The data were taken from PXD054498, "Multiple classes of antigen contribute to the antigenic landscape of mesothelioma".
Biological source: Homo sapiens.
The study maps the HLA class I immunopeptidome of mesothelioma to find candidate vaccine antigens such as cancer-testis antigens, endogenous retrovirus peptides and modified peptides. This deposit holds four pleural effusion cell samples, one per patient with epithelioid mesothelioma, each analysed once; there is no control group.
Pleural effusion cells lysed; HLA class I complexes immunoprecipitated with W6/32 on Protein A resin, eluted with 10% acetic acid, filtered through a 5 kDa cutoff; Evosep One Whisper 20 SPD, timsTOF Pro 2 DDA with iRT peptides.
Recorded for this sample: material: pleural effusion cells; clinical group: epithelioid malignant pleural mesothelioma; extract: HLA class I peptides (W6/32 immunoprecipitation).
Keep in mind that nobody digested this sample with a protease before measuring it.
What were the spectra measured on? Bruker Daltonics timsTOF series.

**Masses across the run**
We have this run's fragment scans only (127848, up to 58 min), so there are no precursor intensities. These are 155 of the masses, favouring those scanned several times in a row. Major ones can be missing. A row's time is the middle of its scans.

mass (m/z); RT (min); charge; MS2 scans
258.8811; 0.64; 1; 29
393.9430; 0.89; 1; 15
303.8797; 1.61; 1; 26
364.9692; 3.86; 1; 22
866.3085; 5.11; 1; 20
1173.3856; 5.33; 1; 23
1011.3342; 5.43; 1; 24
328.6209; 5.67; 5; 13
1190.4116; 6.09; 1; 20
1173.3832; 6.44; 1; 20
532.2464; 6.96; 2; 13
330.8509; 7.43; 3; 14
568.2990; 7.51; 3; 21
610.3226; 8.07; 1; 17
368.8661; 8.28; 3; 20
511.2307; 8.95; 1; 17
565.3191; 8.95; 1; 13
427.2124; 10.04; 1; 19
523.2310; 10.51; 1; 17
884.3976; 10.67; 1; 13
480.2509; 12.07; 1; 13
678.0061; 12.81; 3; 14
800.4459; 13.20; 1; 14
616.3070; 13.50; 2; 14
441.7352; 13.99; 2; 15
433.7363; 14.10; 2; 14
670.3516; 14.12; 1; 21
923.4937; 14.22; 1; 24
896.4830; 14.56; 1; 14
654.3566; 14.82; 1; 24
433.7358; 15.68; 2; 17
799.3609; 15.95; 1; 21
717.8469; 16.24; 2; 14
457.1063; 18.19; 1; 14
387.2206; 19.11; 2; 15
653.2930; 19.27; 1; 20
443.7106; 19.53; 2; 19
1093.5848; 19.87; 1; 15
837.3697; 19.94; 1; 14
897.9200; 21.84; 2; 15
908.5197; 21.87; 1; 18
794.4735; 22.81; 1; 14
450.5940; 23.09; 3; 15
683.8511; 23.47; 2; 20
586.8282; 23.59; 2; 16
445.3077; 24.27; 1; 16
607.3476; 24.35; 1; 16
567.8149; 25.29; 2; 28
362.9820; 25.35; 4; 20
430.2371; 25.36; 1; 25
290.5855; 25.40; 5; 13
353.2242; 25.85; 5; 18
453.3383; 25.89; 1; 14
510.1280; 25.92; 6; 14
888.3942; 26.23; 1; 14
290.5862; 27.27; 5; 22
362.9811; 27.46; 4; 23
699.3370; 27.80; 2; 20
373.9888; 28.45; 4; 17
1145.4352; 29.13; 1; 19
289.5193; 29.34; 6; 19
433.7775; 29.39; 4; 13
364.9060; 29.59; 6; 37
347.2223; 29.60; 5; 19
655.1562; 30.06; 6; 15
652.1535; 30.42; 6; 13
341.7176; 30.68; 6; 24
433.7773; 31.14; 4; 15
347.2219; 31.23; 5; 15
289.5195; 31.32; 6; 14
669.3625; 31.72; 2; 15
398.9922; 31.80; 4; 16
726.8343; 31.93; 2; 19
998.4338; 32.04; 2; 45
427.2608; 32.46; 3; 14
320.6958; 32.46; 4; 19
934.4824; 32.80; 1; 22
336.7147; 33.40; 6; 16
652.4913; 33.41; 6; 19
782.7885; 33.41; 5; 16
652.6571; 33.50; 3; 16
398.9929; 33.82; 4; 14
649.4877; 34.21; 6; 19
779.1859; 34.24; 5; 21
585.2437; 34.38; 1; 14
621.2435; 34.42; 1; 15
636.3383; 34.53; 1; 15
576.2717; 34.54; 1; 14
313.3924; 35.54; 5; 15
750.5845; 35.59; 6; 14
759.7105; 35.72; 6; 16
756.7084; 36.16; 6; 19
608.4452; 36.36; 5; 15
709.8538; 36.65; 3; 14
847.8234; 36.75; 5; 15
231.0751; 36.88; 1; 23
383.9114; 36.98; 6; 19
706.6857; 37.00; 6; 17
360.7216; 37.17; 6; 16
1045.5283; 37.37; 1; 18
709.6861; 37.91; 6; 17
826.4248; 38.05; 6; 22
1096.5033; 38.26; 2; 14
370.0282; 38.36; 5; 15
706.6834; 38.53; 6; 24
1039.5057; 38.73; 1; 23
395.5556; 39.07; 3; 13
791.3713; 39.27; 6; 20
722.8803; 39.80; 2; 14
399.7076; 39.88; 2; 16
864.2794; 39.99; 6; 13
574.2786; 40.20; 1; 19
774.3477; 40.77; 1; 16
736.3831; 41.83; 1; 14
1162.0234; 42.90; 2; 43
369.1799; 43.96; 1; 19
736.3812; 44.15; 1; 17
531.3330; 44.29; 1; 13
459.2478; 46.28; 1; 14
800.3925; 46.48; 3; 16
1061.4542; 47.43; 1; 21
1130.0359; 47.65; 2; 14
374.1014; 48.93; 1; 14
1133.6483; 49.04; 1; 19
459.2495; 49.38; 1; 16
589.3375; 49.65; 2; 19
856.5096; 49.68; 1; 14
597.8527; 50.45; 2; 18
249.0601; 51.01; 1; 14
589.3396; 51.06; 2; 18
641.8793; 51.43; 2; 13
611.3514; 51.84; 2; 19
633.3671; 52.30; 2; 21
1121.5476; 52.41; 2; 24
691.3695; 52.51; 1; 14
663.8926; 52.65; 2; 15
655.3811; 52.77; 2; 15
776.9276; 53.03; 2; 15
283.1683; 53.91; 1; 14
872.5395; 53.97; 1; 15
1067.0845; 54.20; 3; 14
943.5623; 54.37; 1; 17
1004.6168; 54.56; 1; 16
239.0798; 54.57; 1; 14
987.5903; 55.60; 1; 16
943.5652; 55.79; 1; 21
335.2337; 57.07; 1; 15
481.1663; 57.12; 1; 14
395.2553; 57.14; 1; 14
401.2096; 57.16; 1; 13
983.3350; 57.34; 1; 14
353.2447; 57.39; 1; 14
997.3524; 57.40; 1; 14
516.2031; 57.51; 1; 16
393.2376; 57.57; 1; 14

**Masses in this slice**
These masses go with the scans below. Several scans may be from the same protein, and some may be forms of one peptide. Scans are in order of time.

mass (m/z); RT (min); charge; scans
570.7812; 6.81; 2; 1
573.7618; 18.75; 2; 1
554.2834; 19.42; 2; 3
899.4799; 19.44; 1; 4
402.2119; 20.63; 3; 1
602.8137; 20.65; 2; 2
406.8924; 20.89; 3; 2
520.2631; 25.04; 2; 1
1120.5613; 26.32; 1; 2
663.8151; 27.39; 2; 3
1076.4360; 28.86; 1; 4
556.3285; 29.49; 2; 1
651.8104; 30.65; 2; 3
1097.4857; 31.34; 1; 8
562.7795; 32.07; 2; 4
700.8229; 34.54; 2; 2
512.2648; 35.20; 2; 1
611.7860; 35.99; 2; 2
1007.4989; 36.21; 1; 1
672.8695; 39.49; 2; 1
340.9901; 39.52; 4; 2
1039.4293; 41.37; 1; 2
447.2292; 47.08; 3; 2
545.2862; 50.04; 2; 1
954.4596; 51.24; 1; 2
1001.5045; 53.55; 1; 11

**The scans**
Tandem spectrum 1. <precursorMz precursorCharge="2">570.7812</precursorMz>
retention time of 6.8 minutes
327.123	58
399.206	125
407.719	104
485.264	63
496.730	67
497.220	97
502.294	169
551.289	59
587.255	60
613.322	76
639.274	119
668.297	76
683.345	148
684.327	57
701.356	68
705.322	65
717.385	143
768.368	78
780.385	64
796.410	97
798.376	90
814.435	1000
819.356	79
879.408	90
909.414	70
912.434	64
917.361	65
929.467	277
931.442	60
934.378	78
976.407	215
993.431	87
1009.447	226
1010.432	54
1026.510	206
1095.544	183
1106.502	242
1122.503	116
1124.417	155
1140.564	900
Assignment: NPDPSQKQNL - very high
Annotation:
  502.294 y4
  717.385 y6
  814.435 y7
  407.719 y7²⁺
  929.467 y8
  1026.510 y9
  327.123 b3
  639.274 b6
  1009.447 b9
  485.264 y4-NH3
  613.322 y5-NH3
  796.410 y7-H2O
  399.206 y7-NH3²⁺
  912.434 y8-NH3
  496.730 b9-NH3²⁺
  1140.564 prec
  683.345 internal PSQKQN

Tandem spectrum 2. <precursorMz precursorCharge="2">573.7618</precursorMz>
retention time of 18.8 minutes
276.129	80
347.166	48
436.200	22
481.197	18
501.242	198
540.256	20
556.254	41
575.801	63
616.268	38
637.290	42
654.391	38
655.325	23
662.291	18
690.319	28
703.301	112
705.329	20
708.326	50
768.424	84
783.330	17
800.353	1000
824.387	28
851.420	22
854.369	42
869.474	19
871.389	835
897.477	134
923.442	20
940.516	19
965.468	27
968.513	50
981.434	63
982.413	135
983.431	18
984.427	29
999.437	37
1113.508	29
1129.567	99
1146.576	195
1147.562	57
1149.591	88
Assignment: FQAPSDYRY - very high
Annotation:
  501.242 y3
  616.268 y4
  703.301 y5
  800.353 y6
  871.389 y7
  436.200 y7²⁺
  999.437 y8
  276.129 b2
  347.166 b3
  783.330 y6-NH3
  854.369 y7-NH3
  981.434 y8-H2O
  982.413 y8-NH3
  983.431 y8-NH3 M+1

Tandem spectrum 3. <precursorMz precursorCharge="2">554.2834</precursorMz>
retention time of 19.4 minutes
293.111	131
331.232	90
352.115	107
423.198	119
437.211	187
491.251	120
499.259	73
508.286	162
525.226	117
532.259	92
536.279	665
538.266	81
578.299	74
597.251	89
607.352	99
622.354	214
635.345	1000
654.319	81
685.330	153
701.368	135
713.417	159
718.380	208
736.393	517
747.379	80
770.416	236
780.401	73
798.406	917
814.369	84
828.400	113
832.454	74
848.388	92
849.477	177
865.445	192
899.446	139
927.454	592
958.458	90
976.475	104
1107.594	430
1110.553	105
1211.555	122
Assignment: EELNGAYKAI - very high
Annotation:
  331.232 y3
  622.354 y6
  736.393 y7
  849.477 y8
  976.475 b9
  832.454 y8-NH3
  525.226 b5-H2O
  597.251 b6-NH3
  958.458 b9-H2O

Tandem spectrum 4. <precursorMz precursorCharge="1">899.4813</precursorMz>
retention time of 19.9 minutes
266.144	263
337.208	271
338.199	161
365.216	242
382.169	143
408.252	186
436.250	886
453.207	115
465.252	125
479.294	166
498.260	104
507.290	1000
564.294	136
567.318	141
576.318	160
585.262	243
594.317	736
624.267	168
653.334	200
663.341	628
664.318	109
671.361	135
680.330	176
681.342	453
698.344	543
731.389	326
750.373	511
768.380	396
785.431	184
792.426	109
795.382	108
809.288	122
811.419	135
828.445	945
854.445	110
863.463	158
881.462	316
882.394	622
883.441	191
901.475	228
Assignment: APPAVASSSL - very high
Annotation:
  731.389 y8
  828.445 y9
  266.144 b3
  436.250 b5
  507.290 b6
  594.317 b7
  681.342 b8
  768.380 b9
  576.318 b7-H2O
  663.341 b8-H2O
  750.373 b9-H2O
  408.252 a5
  479.294 a6
  881.462 prec-H2O
  365.216 internal PPAV

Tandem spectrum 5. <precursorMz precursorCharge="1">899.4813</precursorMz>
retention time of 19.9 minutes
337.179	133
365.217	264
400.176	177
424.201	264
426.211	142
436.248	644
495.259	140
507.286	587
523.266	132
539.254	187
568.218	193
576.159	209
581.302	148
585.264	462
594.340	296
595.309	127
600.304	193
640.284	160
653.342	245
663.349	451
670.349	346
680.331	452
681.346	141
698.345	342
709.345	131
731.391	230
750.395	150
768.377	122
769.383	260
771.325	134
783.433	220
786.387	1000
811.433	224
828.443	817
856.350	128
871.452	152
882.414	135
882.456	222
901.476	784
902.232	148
Same precursor as scan 4 and at about the same time. The peaks in common include that scan's b5, b6, b8, b9, y8 and y9.
Assignment: APPAVASSSL - very high
Annotation:
  731.391 y8
  828.443 y9
  337.179 b4
  436.248 b5
  507.286 b6
  594.340 b7
  681.346 b8
  768.377 b9
  663.349 b8-H2O
  750.395 b9-H2O
  882.456 prec-NH3
  365.217 internal PPAV

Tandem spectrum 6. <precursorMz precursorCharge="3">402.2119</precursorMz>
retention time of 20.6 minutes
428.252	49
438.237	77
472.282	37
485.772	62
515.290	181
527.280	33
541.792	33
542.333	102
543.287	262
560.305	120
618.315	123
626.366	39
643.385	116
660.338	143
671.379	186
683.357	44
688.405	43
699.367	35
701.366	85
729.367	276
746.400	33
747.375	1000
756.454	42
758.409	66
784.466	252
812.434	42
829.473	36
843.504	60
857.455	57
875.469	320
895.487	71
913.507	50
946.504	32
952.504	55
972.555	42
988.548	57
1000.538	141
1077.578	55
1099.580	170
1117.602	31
Assignment: SELKSGRLEW - very high
Annotation:
  660.338 y5
  747.375 y6
  875.469 y7
  438.237 y7²⁺
  988.548 y8
  1117.602 y9
  758.409 b7
  1000.538 b9
  729.367 y6-H2O
  857.455 y7-H2O
  485.772 y8-H2O²⁺
  1099.580 y9-H2O
  527.280 b5-H2O

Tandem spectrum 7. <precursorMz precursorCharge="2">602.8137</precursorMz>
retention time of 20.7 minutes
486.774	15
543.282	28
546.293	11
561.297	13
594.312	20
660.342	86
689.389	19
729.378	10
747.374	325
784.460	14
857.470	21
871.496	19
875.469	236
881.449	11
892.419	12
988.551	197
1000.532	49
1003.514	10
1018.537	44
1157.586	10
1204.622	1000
The same neutral mass as scan 6, at another charge and at about the same time. Shared peaks include that scan's b9, y5, y6, y7 and y8.
Assignment: SELKSGRLEW - very high
Annotation:
  660.342 y5
  747.374 y6
  875.469 y7
  988.551 y8
  871.496 b8
  1000.532 b9
  1204.622 prec

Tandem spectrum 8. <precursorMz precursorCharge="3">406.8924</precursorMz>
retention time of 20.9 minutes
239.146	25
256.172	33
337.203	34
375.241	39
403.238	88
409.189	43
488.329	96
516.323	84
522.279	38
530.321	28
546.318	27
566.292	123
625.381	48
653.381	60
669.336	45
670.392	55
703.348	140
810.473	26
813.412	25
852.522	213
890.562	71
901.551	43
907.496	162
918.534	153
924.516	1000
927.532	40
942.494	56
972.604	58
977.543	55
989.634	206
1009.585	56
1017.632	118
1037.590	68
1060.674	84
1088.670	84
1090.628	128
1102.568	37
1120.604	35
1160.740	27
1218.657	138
Assignment: VRFLHRDIY - very high
Annotation:
  566.292 y4
  703.348 y5
  256.172 b2
  403.238 b3
  516.323 b4
  653.381 b5
  924.516 b7
  1037.590 b8
  1102.568 y8-NH3
  239.146 b2-NH3
  907.496 b7-NH3
  375.241 a3
  488.329 a4
  625.381 a5
  1009.585 a8
  1218.657 prec
  409.189 internal HRD
  522.279 internal LHRD

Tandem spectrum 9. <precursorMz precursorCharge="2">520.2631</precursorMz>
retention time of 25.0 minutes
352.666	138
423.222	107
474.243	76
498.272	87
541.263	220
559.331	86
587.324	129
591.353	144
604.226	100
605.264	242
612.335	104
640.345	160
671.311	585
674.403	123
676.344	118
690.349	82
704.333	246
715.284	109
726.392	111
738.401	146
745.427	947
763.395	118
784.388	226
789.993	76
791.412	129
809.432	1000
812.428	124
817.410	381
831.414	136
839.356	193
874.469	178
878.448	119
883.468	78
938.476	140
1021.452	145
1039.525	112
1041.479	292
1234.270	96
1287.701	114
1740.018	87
Assignment: TEAM(ox)RVIGF - very high
Annotation:
  591.353 y5
  738.401 y6
  809.432 y7
  938.476 y8
  605.264 b5
  704.333 b6
  352.666 b6²⁺
  817.410 b7
  874.469 b8
  745.427 y7-CH4SO
  541.263 b5-CH4SO
  640.345 b6-CH4SO
  676.344 a6
  1039.525 prec
  474.243 internal AM(ox)RV

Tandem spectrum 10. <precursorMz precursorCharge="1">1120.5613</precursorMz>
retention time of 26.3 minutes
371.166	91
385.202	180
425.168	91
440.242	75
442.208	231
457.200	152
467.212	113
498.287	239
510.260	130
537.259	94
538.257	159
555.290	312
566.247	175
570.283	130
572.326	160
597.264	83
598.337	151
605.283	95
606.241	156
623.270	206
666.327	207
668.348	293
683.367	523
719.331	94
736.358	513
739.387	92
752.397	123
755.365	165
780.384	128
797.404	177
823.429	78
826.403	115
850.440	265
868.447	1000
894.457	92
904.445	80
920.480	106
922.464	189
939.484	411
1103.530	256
Assignment: AEAILGQNAAY - very high
Annotation:
  566.247 y5
  623.270 y6
  736.358 y7
  920.480 y9
  385.202 b4
  498.287 b5
  683.367 b7
  797.404 b8
  868.447 b9
  939.484 b10
  606.241 y6-NH3
  719.331 y7-NH3
  666.327 b7-NH3
  780.384 b8-NH3
  850.440 b9-H2O
  922.464 b10-NH3
  1103.530 prec-NH3
  371.166 internal GQNA

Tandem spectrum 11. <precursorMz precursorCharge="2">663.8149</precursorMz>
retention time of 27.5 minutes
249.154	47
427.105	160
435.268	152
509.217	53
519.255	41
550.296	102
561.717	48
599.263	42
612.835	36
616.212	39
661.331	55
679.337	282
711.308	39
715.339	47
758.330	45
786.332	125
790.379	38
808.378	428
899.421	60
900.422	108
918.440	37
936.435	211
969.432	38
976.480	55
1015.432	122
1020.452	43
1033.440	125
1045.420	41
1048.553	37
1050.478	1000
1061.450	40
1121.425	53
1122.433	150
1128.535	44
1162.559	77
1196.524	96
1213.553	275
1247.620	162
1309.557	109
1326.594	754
Assignment: IYNQEEDLRF - very high
Annotation:
  435.268 y3
  550.296 y4
  679.337 y5
  808.378 y6
  936.435 y7
  1050.478 y8
  519.255 b4
  661.331 y5-H2O
  1196.524 y9-NH3

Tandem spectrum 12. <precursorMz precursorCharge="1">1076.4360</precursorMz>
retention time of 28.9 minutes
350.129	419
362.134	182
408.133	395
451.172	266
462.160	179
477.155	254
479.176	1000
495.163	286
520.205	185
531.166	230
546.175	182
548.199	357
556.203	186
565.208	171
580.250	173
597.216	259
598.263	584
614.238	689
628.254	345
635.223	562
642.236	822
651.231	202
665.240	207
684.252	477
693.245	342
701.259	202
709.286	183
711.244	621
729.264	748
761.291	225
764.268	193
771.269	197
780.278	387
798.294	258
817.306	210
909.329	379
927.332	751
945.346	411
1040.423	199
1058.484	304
Assignment: SFDEYSSEL - very high
Annotation:
  598.263 y5
  350.129 b3
  479.176 b4
  642.236 b5
  729.264 b6
  945.346 b8
  580.250 y5-H2O
  709.286 y6-H2O
  711.244 b6-H2O
  798.294 b7-H2O
  927.332 b8-H2O
  451.172 a4
  614.238 a5
  408.133 internal DEY
  495.163 internal DEYS

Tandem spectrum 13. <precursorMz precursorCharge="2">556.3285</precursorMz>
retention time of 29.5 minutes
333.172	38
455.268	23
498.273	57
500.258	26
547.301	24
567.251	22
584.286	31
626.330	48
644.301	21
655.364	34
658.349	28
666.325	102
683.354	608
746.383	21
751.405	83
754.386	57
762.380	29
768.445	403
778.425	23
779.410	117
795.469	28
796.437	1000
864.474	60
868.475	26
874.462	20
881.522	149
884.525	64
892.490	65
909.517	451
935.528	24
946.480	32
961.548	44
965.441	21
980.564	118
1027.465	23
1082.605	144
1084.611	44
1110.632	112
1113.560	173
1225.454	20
Assignment: QVRNQGIIAL - very high
Annotation:
  884.525 y8
  498.273 b4
  626.330 b5
  683.354 b6
  796.437 b7
  909.517 b8
  455.268 b8²⁺
  980.564 b9
  666.325 b6-NH3
  333.172 b6-H2O²⁺
  778.425 b7-H2O
  779.410 b7-NH3
  892.490 b8-NH3
  655.364 a6
  768.445 a7
  881.522 a8

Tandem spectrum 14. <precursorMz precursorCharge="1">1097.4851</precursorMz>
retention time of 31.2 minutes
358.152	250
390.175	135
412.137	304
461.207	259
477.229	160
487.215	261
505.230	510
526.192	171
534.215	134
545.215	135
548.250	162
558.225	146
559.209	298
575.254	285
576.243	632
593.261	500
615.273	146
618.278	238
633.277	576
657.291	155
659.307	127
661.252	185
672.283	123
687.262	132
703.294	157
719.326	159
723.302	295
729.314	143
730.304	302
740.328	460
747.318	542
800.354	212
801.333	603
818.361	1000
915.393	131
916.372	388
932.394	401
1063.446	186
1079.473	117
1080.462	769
Assignment: EEVFQNANF - very high
Annotation:
  593.261 y5
  740.328 y6
  358.152 b3
  505.230 b4
  633.277 b5
  747.318 b6
  818.361 b7
  932.394 b8
  576.243 y5-NH3
  723.302 y6-NH3
  487.215 b4-H2O
  615.273 b5-H2O
  729.314 b6-H2O
  730.304 b6-NH3
  800.354 b7-H2O
  801.333 b7-NH3
  477.229 a4
  719.326 a6
  1079.473 prec-H2O
  1080.462 prec-NH3
  390.175 internal FQN
  461.207 internal FQNA

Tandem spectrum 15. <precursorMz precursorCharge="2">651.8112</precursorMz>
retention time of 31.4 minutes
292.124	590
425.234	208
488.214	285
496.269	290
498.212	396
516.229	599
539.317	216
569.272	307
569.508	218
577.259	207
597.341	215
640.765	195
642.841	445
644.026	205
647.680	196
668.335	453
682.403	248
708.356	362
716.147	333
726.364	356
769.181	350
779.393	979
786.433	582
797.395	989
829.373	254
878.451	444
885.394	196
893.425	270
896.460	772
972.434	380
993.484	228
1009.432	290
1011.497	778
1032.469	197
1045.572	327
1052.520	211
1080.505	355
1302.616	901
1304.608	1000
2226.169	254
Assignment: EEKEPLAVDSW - very high
Annotation:
  292.124 y2
  577.259 y5
  516.229 b4
  726.364 b6
  797.395 b7
  896.460 b8
  1011.497 b9
  488.214 y4-H2O
  498.212 b4-H2O
  708.356 b6-H2O
  779.393 b7-H2O
  878.451 b8-H2O
  993.484 b9-H2O
  1080.505 b10-H2O
  1302.616 prec
  496.269 internal PLAVD

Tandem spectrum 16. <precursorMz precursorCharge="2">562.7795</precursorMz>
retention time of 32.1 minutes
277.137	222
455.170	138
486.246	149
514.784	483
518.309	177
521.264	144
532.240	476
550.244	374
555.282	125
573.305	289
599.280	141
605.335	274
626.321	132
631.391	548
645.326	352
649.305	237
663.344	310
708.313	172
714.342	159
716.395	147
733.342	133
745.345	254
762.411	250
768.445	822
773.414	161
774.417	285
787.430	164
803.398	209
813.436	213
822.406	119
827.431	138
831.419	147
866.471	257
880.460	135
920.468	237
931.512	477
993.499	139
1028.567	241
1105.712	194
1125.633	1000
Assignment: EEKYIVSAW - very high
Annotation:
  866.471 y7
  550.244 b4
  663.344 b5
  762.411 b6
  920.468 b8
  532.240 b4-H2O
  645.326 b5-H2O
  831.419 b7-H2O

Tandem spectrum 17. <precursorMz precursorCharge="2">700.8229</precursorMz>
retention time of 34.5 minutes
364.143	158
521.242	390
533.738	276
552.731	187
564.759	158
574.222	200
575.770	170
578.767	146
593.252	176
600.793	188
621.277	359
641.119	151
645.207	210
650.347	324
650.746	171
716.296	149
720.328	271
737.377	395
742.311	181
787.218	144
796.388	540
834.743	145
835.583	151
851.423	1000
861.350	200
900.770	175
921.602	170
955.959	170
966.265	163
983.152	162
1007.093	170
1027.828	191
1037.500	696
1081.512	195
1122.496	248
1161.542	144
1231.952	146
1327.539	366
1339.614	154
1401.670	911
Assignment: AEYWNSQKDFL - very high
Annotation:
  650.347 y5
  737.377 y6
  851.423 y7
  1037.500 y8
  600.793 y9²⁺
  364.143 b3
  1122.496 b9
  861.350 b7-H2O
  552.731 b9-H2O²⁺

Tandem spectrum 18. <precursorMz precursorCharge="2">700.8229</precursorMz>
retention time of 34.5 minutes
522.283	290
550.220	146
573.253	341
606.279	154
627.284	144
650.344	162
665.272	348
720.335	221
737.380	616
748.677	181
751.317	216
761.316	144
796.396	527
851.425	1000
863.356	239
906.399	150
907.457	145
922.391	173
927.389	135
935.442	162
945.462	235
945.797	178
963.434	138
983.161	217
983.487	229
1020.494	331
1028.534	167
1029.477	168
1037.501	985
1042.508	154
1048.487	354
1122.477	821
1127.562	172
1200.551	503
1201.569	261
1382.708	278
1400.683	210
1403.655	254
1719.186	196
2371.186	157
Same precursor as scan 17 and at about the same time. The peaks in common include that scan's b9, y5, y6, y7 and y8.
Assignment: AEYWNSQKDFL - very high
Annotation:
  522.283 y4
  650.344 y5
  737.380 y6
  851.425 y7
  1037.501 y8
  1200.551 y9
  550.220 b4
  751.317 b6
  1122.477 b9
  720.335 y6-NH3
  1020.494 y8-NH3
  1201.569 y9 M+1

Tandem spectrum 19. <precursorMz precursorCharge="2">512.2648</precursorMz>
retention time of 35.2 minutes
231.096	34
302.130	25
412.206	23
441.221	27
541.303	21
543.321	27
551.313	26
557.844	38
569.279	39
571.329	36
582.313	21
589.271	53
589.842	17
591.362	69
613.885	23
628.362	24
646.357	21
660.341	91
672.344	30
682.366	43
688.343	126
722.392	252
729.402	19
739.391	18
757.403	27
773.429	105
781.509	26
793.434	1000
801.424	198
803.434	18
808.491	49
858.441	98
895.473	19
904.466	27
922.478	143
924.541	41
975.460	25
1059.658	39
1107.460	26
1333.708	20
Compared with scan 9, the neutral mass is about 16.00 Da lighter. The peaks in common include scan 9's y5. Shifted by that mass: that scan's b5 to 589.271, b6 to 688.343, b7 to 801.424, y6 to 722.392, y7 to 793.434.
Assignment: TEAMRVIGF - very high
Annotation:
  591.362 y5
  722.392 y6
  793.434 y7
  922.478 y8
  231.096 b2
  302.130 b3
  589.271 b5
  688.343 b6
  801.424 b7
  858.441 b8
  904.466 y8-H2O
  660.341 a6
  773.429 a7

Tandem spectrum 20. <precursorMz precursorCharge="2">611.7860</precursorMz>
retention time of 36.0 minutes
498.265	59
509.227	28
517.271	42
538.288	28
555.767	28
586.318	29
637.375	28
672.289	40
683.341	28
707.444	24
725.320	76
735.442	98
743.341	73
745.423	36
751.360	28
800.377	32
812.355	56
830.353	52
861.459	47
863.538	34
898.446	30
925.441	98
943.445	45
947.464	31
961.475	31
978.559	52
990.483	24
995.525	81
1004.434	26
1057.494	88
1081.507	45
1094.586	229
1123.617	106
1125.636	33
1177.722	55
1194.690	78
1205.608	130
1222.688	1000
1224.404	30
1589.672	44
Assignment: EELHYASLNF - very high
Annotation:
  509.227 b4
  672.289 b5
  743.341 b6
  830.353 b7
  943.445 b8
  1057.494 b9
  947.464 y8-NH3
  725.320 b6-H2O
  812.355 b7-H2O
  925.441 b8-H2O

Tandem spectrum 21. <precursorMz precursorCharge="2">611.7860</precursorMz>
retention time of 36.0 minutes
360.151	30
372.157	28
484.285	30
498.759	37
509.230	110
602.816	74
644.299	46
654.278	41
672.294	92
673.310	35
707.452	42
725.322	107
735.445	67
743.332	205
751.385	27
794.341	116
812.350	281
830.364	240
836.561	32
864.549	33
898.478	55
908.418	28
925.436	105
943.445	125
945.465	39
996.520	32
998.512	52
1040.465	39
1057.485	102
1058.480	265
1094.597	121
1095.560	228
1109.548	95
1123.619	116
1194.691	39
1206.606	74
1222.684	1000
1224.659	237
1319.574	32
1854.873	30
Same precursor as scan 20 and at about the same time. Shared peaks include that scan's b4, b5, b6, b7, b8 and b9.
Assignment: EELHYASLNF - very high
Annotation:
  509.230 b4
  672.294 b5
  743.332 b6
  830.364 b7
  943.445 b8
  1057.485 b9
  654.278 b5-H2O
  725.322 b6-H2O
  812.350 b7-H2O
  925.436 b8-H2O
  1040.465 b9-NH3
  644.299 a5

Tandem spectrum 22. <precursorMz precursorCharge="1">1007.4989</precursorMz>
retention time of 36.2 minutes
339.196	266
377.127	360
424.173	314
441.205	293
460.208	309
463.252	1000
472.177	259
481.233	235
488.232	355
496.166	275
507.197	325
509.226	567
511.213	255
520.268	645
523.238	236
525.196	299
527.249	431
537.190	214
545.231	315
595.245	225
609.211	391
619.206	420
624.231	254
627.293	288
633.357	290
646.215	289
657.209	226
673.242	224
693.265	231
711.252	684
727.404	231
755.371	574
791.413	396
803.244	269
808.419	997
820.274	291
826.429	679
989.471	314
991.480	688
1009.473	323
Assignment: SEASLGPLAY - very high
Annotation:
  463.252 y4
  520.268 y5
  633.357 y6
  791.413 y8
  488.232 b5
  755.371 b8
  826.429 b9
  527.249 b6-H2O
  808.419 b9-H2O
  727.404 a8
  989.471 prec-H2O
  339.196 internal GPLA

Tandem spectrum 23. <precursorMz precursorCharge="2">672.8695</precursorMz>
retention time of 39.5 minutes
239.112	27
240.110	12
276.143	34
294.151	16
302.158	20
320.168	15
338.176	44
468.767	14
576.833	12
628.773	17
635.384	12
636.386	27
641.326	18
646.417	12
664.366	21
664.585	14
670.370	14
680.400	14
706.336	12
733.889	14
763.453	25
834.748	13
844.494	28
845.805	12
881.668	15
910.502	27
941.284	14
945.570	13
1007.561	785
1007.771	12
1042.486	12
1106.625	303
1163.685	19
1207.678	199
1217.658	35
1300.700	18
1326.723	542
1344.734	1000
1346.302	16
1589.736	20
Assignment: HTVPFQLLARY - very high
Annotation:
  635.384 y5
  763.453 y6
  910.502 y7
  1106.625 y9
  1207.678 y10
  239.112 b2
  338.176 b3
  468.767 b8²⁺
  1007.561 b9
  320.168 b3-H2O
  664.366 prec-NH3²⁺
  1344.734 prec

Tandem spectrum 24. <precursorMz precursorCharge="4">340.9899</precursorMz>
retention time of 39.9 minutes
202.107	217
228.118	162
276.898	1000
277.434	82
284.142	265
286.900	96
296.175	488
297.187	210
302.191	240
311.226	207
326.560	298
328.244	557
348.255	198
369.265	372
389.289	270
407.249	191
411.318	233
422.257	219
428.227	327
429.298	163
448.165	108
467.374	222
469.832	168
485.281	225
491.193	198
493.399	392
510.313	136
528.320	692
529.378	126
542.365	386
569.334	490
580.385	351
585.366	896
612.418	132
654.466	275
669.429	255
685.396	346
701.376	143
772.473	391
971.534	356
Assignment: no confident match

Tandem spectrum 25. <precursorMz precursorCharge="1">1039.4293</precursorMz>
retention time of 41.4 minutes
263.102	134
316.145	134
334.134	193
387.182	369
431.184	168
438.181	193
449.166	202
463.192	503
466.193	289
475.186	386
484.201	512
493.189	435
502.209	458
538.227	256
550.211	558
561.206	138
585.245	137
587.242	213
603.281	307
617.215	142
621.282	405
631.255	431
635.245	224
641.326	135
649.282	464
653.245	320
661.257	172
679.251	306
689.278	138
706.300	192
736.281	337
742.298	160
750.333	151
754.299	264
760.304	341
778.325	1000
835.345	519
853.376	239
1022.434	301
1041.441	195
Assignment: ADVTDFEGW - very high
Annotation:
  538.227 y4
  653.245 y5
  754.299 y6
  853.376 y7
  387.182 b4
  502.209 b5
  649.282 b6
  778.325 b7
  835.345 b8
  635.245 y5-H2O
  736.281 y6-H2O
  484.201 b5-H2O
  631.255 b6-H2O
  760.304 b7-H2O
  621.282 a6
  750.333 a7
  263.102 internal DF
  316.145 internal DVT
  334.134 internal FEG
  449.166 internal DFEG
  493.189 internal TDFE

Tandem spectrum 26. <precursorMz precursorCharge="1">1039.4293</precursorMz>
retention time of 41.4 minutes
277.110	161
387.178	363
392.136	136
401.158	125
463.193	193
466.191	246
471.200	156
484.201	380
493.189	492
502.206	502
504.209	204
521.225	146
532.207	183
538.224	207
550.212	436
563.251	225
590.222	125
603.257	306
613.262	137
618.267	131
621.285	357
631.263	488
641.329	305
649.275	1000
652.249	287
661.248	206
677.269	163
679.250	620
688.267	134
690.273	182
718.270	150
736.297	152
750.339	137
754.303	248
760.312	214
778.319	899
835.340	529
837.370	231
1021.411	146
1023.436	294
Same precursor as scan 25 and at about the same time. Shared peaks include that scan's b4, b5, b6, b7, b8, y4 and y6.
Assignment: ADVTDFEGW - very high
Annotation:
  538.224 y4
  754.303 y6
  387.178 b4
  502.206 b5
  649.275 b6
  778.319 b7
  835.340 b8
  736.297 y6-H2O
  484.201 b5-H2O
  631.263 b6-H2O
  760.312 b7-H2O
  621.285 a6
  1021.411 prec-H2O
  392.136 internal DFE
  493.189 internal TDFE

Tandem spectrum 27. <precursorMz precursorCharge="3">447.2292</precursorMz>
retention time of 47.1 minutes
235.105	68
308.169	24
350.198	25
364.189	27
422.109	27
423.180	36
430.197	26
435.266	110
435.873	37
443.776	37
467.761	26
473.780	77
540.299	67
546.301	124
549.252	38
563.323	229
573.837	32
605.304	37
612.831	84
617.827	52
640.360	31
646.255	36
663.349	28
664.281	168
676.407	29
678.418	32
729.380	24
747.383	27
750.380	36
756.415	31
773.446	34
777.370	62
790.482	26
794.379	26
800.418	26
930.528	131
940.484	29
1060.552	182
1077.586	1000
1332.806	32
Assignment: DFMRNLQLRF - very high
Annotation:
  435.266 y3
  563.323 y4
  676.407 y5
  473.780 y7²⁺
  1077.586 y8
  612.831 y9²⁺
  664.281 b5
  777.370 b6
  546.301 y4-NH3
  1060.552 y8-NH3
  235.105 a2
  549.252 internal FMRN

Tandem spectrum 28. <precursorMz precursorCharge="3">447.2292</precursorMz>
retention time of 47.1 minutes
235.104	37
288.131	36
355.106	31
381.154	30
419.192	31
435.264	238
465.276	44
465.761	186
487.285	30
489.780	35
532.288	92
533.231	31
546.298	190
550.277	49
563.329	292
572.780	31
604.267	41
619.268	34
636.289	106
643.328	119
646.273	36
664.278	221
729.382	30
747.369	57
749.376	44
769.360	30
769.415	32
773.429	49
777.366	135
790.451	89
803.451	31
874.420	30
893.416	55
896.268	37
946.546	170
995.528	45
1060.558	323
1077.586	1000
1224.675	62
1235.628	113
Same precursor as scan 27 and at about the same time. The peaks in common include scan 27's b5, b6, y3, y4 and y8.
Assignment: DFMRNLQLRF - very high
Annotation:
  435.264 y3
  563.329 y4
  790.451 y6
  946.546 y7
  1077.586 y8
  1224.675 y9
  664.278 b5
  777.366 b6
  546.298 y4-NH3
  773.429 y6-NH3
  465.276 y7-NH3²⁺
  1060.558 y8-NH3
  646.273 b5-H2O
  235.104 a2
  636.289 a5
  749.376 a6

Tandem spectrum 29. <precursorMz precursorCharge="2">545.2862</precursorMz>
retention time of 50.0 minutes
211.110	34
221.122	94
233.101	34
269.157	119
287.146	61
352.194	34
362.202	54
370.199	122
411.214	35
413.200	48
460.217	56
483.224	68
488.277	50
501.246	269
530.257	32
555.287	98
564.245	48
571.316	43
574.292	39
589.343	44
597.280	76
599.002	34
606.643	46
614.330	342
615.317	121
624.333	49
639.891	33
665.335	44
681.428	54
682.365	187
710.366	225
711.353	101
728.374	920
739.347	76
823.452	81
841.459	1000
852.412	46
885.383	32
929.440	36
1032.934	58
Assignment: TFINLMTHI - very high
Annotation:
  269.157 y2
  370.199 y3
  501.246 y4
  614.330 y5
  728.374 y6
  841.459 y7
  362.202 b3
  589.343 b5
  352.194 y3-H2O
  483.224 y4-H2O
  710.366 y6-H2O
  711.353 y6-NH3
  823.452 y7-H2O
  571.316 b5-H2O
  221.122 a2
  460.217 internal NLMT
  488.277 internal FINL

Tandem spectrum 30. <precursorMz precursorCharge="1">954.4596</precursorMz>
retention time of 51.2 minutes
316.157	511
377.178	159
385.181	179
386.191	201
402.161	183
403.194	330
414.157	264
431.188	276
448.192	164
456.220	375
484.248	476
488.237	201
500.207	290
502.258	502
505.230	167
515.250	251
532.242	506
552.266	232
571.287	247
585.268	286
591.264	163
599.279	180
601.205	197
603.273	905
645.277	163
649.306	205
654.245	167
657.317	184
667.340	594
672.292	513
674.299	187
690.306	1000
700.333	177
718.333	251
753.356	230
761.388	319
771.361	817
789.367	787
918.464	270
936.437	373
Assignment: ATDPFASVF - very high
Annotation:
  667.340 y6
  385.181 b4
  532.242 b5
  603.273 b6
  690.306 b7
  789.367 b8
  552.266 y5-H2O
  585.268 b6-H2O
  672.292 b7-H2O
  771.361 b8-H2O
  761.388 a8
  936.437 prec-H2O
  403.194 internal PFAS
  431.188 internal DPFA
  502.258 internal PFASV

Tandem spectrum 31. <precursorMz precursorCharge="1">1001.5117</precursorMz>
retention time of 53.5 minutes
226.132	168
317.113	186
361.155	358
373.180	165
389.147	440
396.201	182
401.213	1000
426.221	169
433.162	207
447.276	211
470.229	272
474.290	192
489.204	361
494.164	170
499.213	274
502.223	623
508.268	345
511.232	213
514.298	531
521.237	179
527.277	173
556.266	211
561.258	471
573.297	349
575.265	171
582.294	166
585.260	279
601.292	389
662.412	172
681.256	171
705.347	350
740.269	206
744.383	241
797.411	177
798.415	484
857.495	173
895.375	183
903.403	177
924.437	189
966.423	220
Assignment: MEGAVLPVW - very high
Annotation:
  401.213 y3
  514.298 y4
  389.147 b4
  601.292 b6
  797.411 b8
  361.155 a4
  573.297 a6

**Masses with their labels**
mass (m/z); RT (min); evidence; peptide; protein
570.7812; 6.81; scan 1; NPDPSQKQNL; SPP1
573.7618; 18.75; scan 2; FQAPSDYRY; LGALS3BP
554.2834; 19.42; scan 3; EELNGAYKAI; SPP1
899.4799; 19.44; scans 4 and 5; APPAVASSSL; SERTAD1
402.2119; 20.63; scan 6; SELKSGRLEW; ATP6V1H
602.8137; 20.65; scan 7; SELKSGRLEW; ATP6V1H
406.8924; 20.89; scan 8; VRFLHRDIY; HLA-DRB5
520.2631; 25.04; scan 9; TEAM(ox)RVIGF; MYO1G
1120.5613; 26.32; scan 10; AEAILGQNAAY; RPA1
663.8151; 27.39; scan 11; IYNQEEDLRF; HLA-DRB5
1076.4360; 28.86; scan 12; SFDEYSSEL; ATP6V1H
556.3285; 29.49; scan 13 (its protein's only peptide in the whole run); QVRNQGIIAL; NSMCE4A (rests on one peptide)
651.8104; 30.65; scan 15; EEKEPLAVDSW; SERTAD1
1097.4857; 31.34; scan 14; EEVFQNANF; RPA1
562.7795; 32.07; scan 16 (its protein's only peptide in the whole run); EEKYIVSAW; HOOK3 (rests on one peptide)
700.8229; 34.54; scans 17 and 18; AEYWNSQKDFL; HLA-DRB5
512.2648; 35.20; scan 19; TEAMRVIGF; MYO1G
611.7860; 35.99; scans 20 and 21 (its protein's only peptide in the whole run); EELHYASLNF; CD33 (rests on one peptide)
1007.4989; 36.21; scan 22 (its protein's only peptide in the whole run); SEASLGPLAY; SMARCC2 (rests on one peptide)
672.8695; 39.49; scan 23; HTVPFQLLARY; LGALS3BP
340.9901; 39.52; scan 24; unassigned; -
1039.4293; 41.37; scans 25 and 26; ADVTDFEGW; LGALS3BP
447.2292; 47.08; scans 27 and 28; DFMRNLQLRF; MYO1G
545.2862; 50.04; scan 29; TFINLMTHI; ATP6V1H
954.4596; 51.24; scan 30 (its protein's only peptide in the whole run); ATDPFASVF; EPS15 (rests on one peptide)
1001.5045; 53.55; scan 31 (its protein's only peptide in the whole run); MEGAVLPVW; PFAS (rests on one peptide)

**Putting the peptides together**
- Scans 1 and 3: 2 peptides of Osteopontin (SPP1, P10451). These scans cover residues 45-54 and 196-205 of its 314 residues.
- Scans 2, 23, 25 and 26: 3 peptides of Galectin-3-binding protein (LGALS3BP, Q08380). These scans cover residues 384-394, 447-455 and 532-540 of its 585 residues.
- Scans 4, 5 and 15: 2 peptides of SERTA domain-containing protein 1 (SERTAD1, Q9UHV2). These scans cover residues 14-24 and 36-45 of its 236 residues.
- Scans 6, 7, 12 and 29: 3 peptides of V-type proton ATPase subunit H (ATP6V1H, Q9UI12). These scans cover residues 76-84 and 351-366 of its 483 residues.
- Scans 8, 11, 17 and 18: 3 peptides of HLA class II histocompatibility antigen, DR beta 5 chain (HLA-DRB5, Q30154). These scans cover residues 53-69 and 87-97 of its 266 residues.
- Scans 9, 19, 27 and 28: 2 peptides of Unconventional myosin-Ig (MYO1G, B0I1T2). These scans cover residues 24-33 and 256-264 of its 1018 residues.
- Scans 10 and 14: 2 peptides of Replication protein A 70 kDa DNA-binding subunit (RPA1, P27694). These scans cover residues 536-546 and 559-567 of its 616 residues.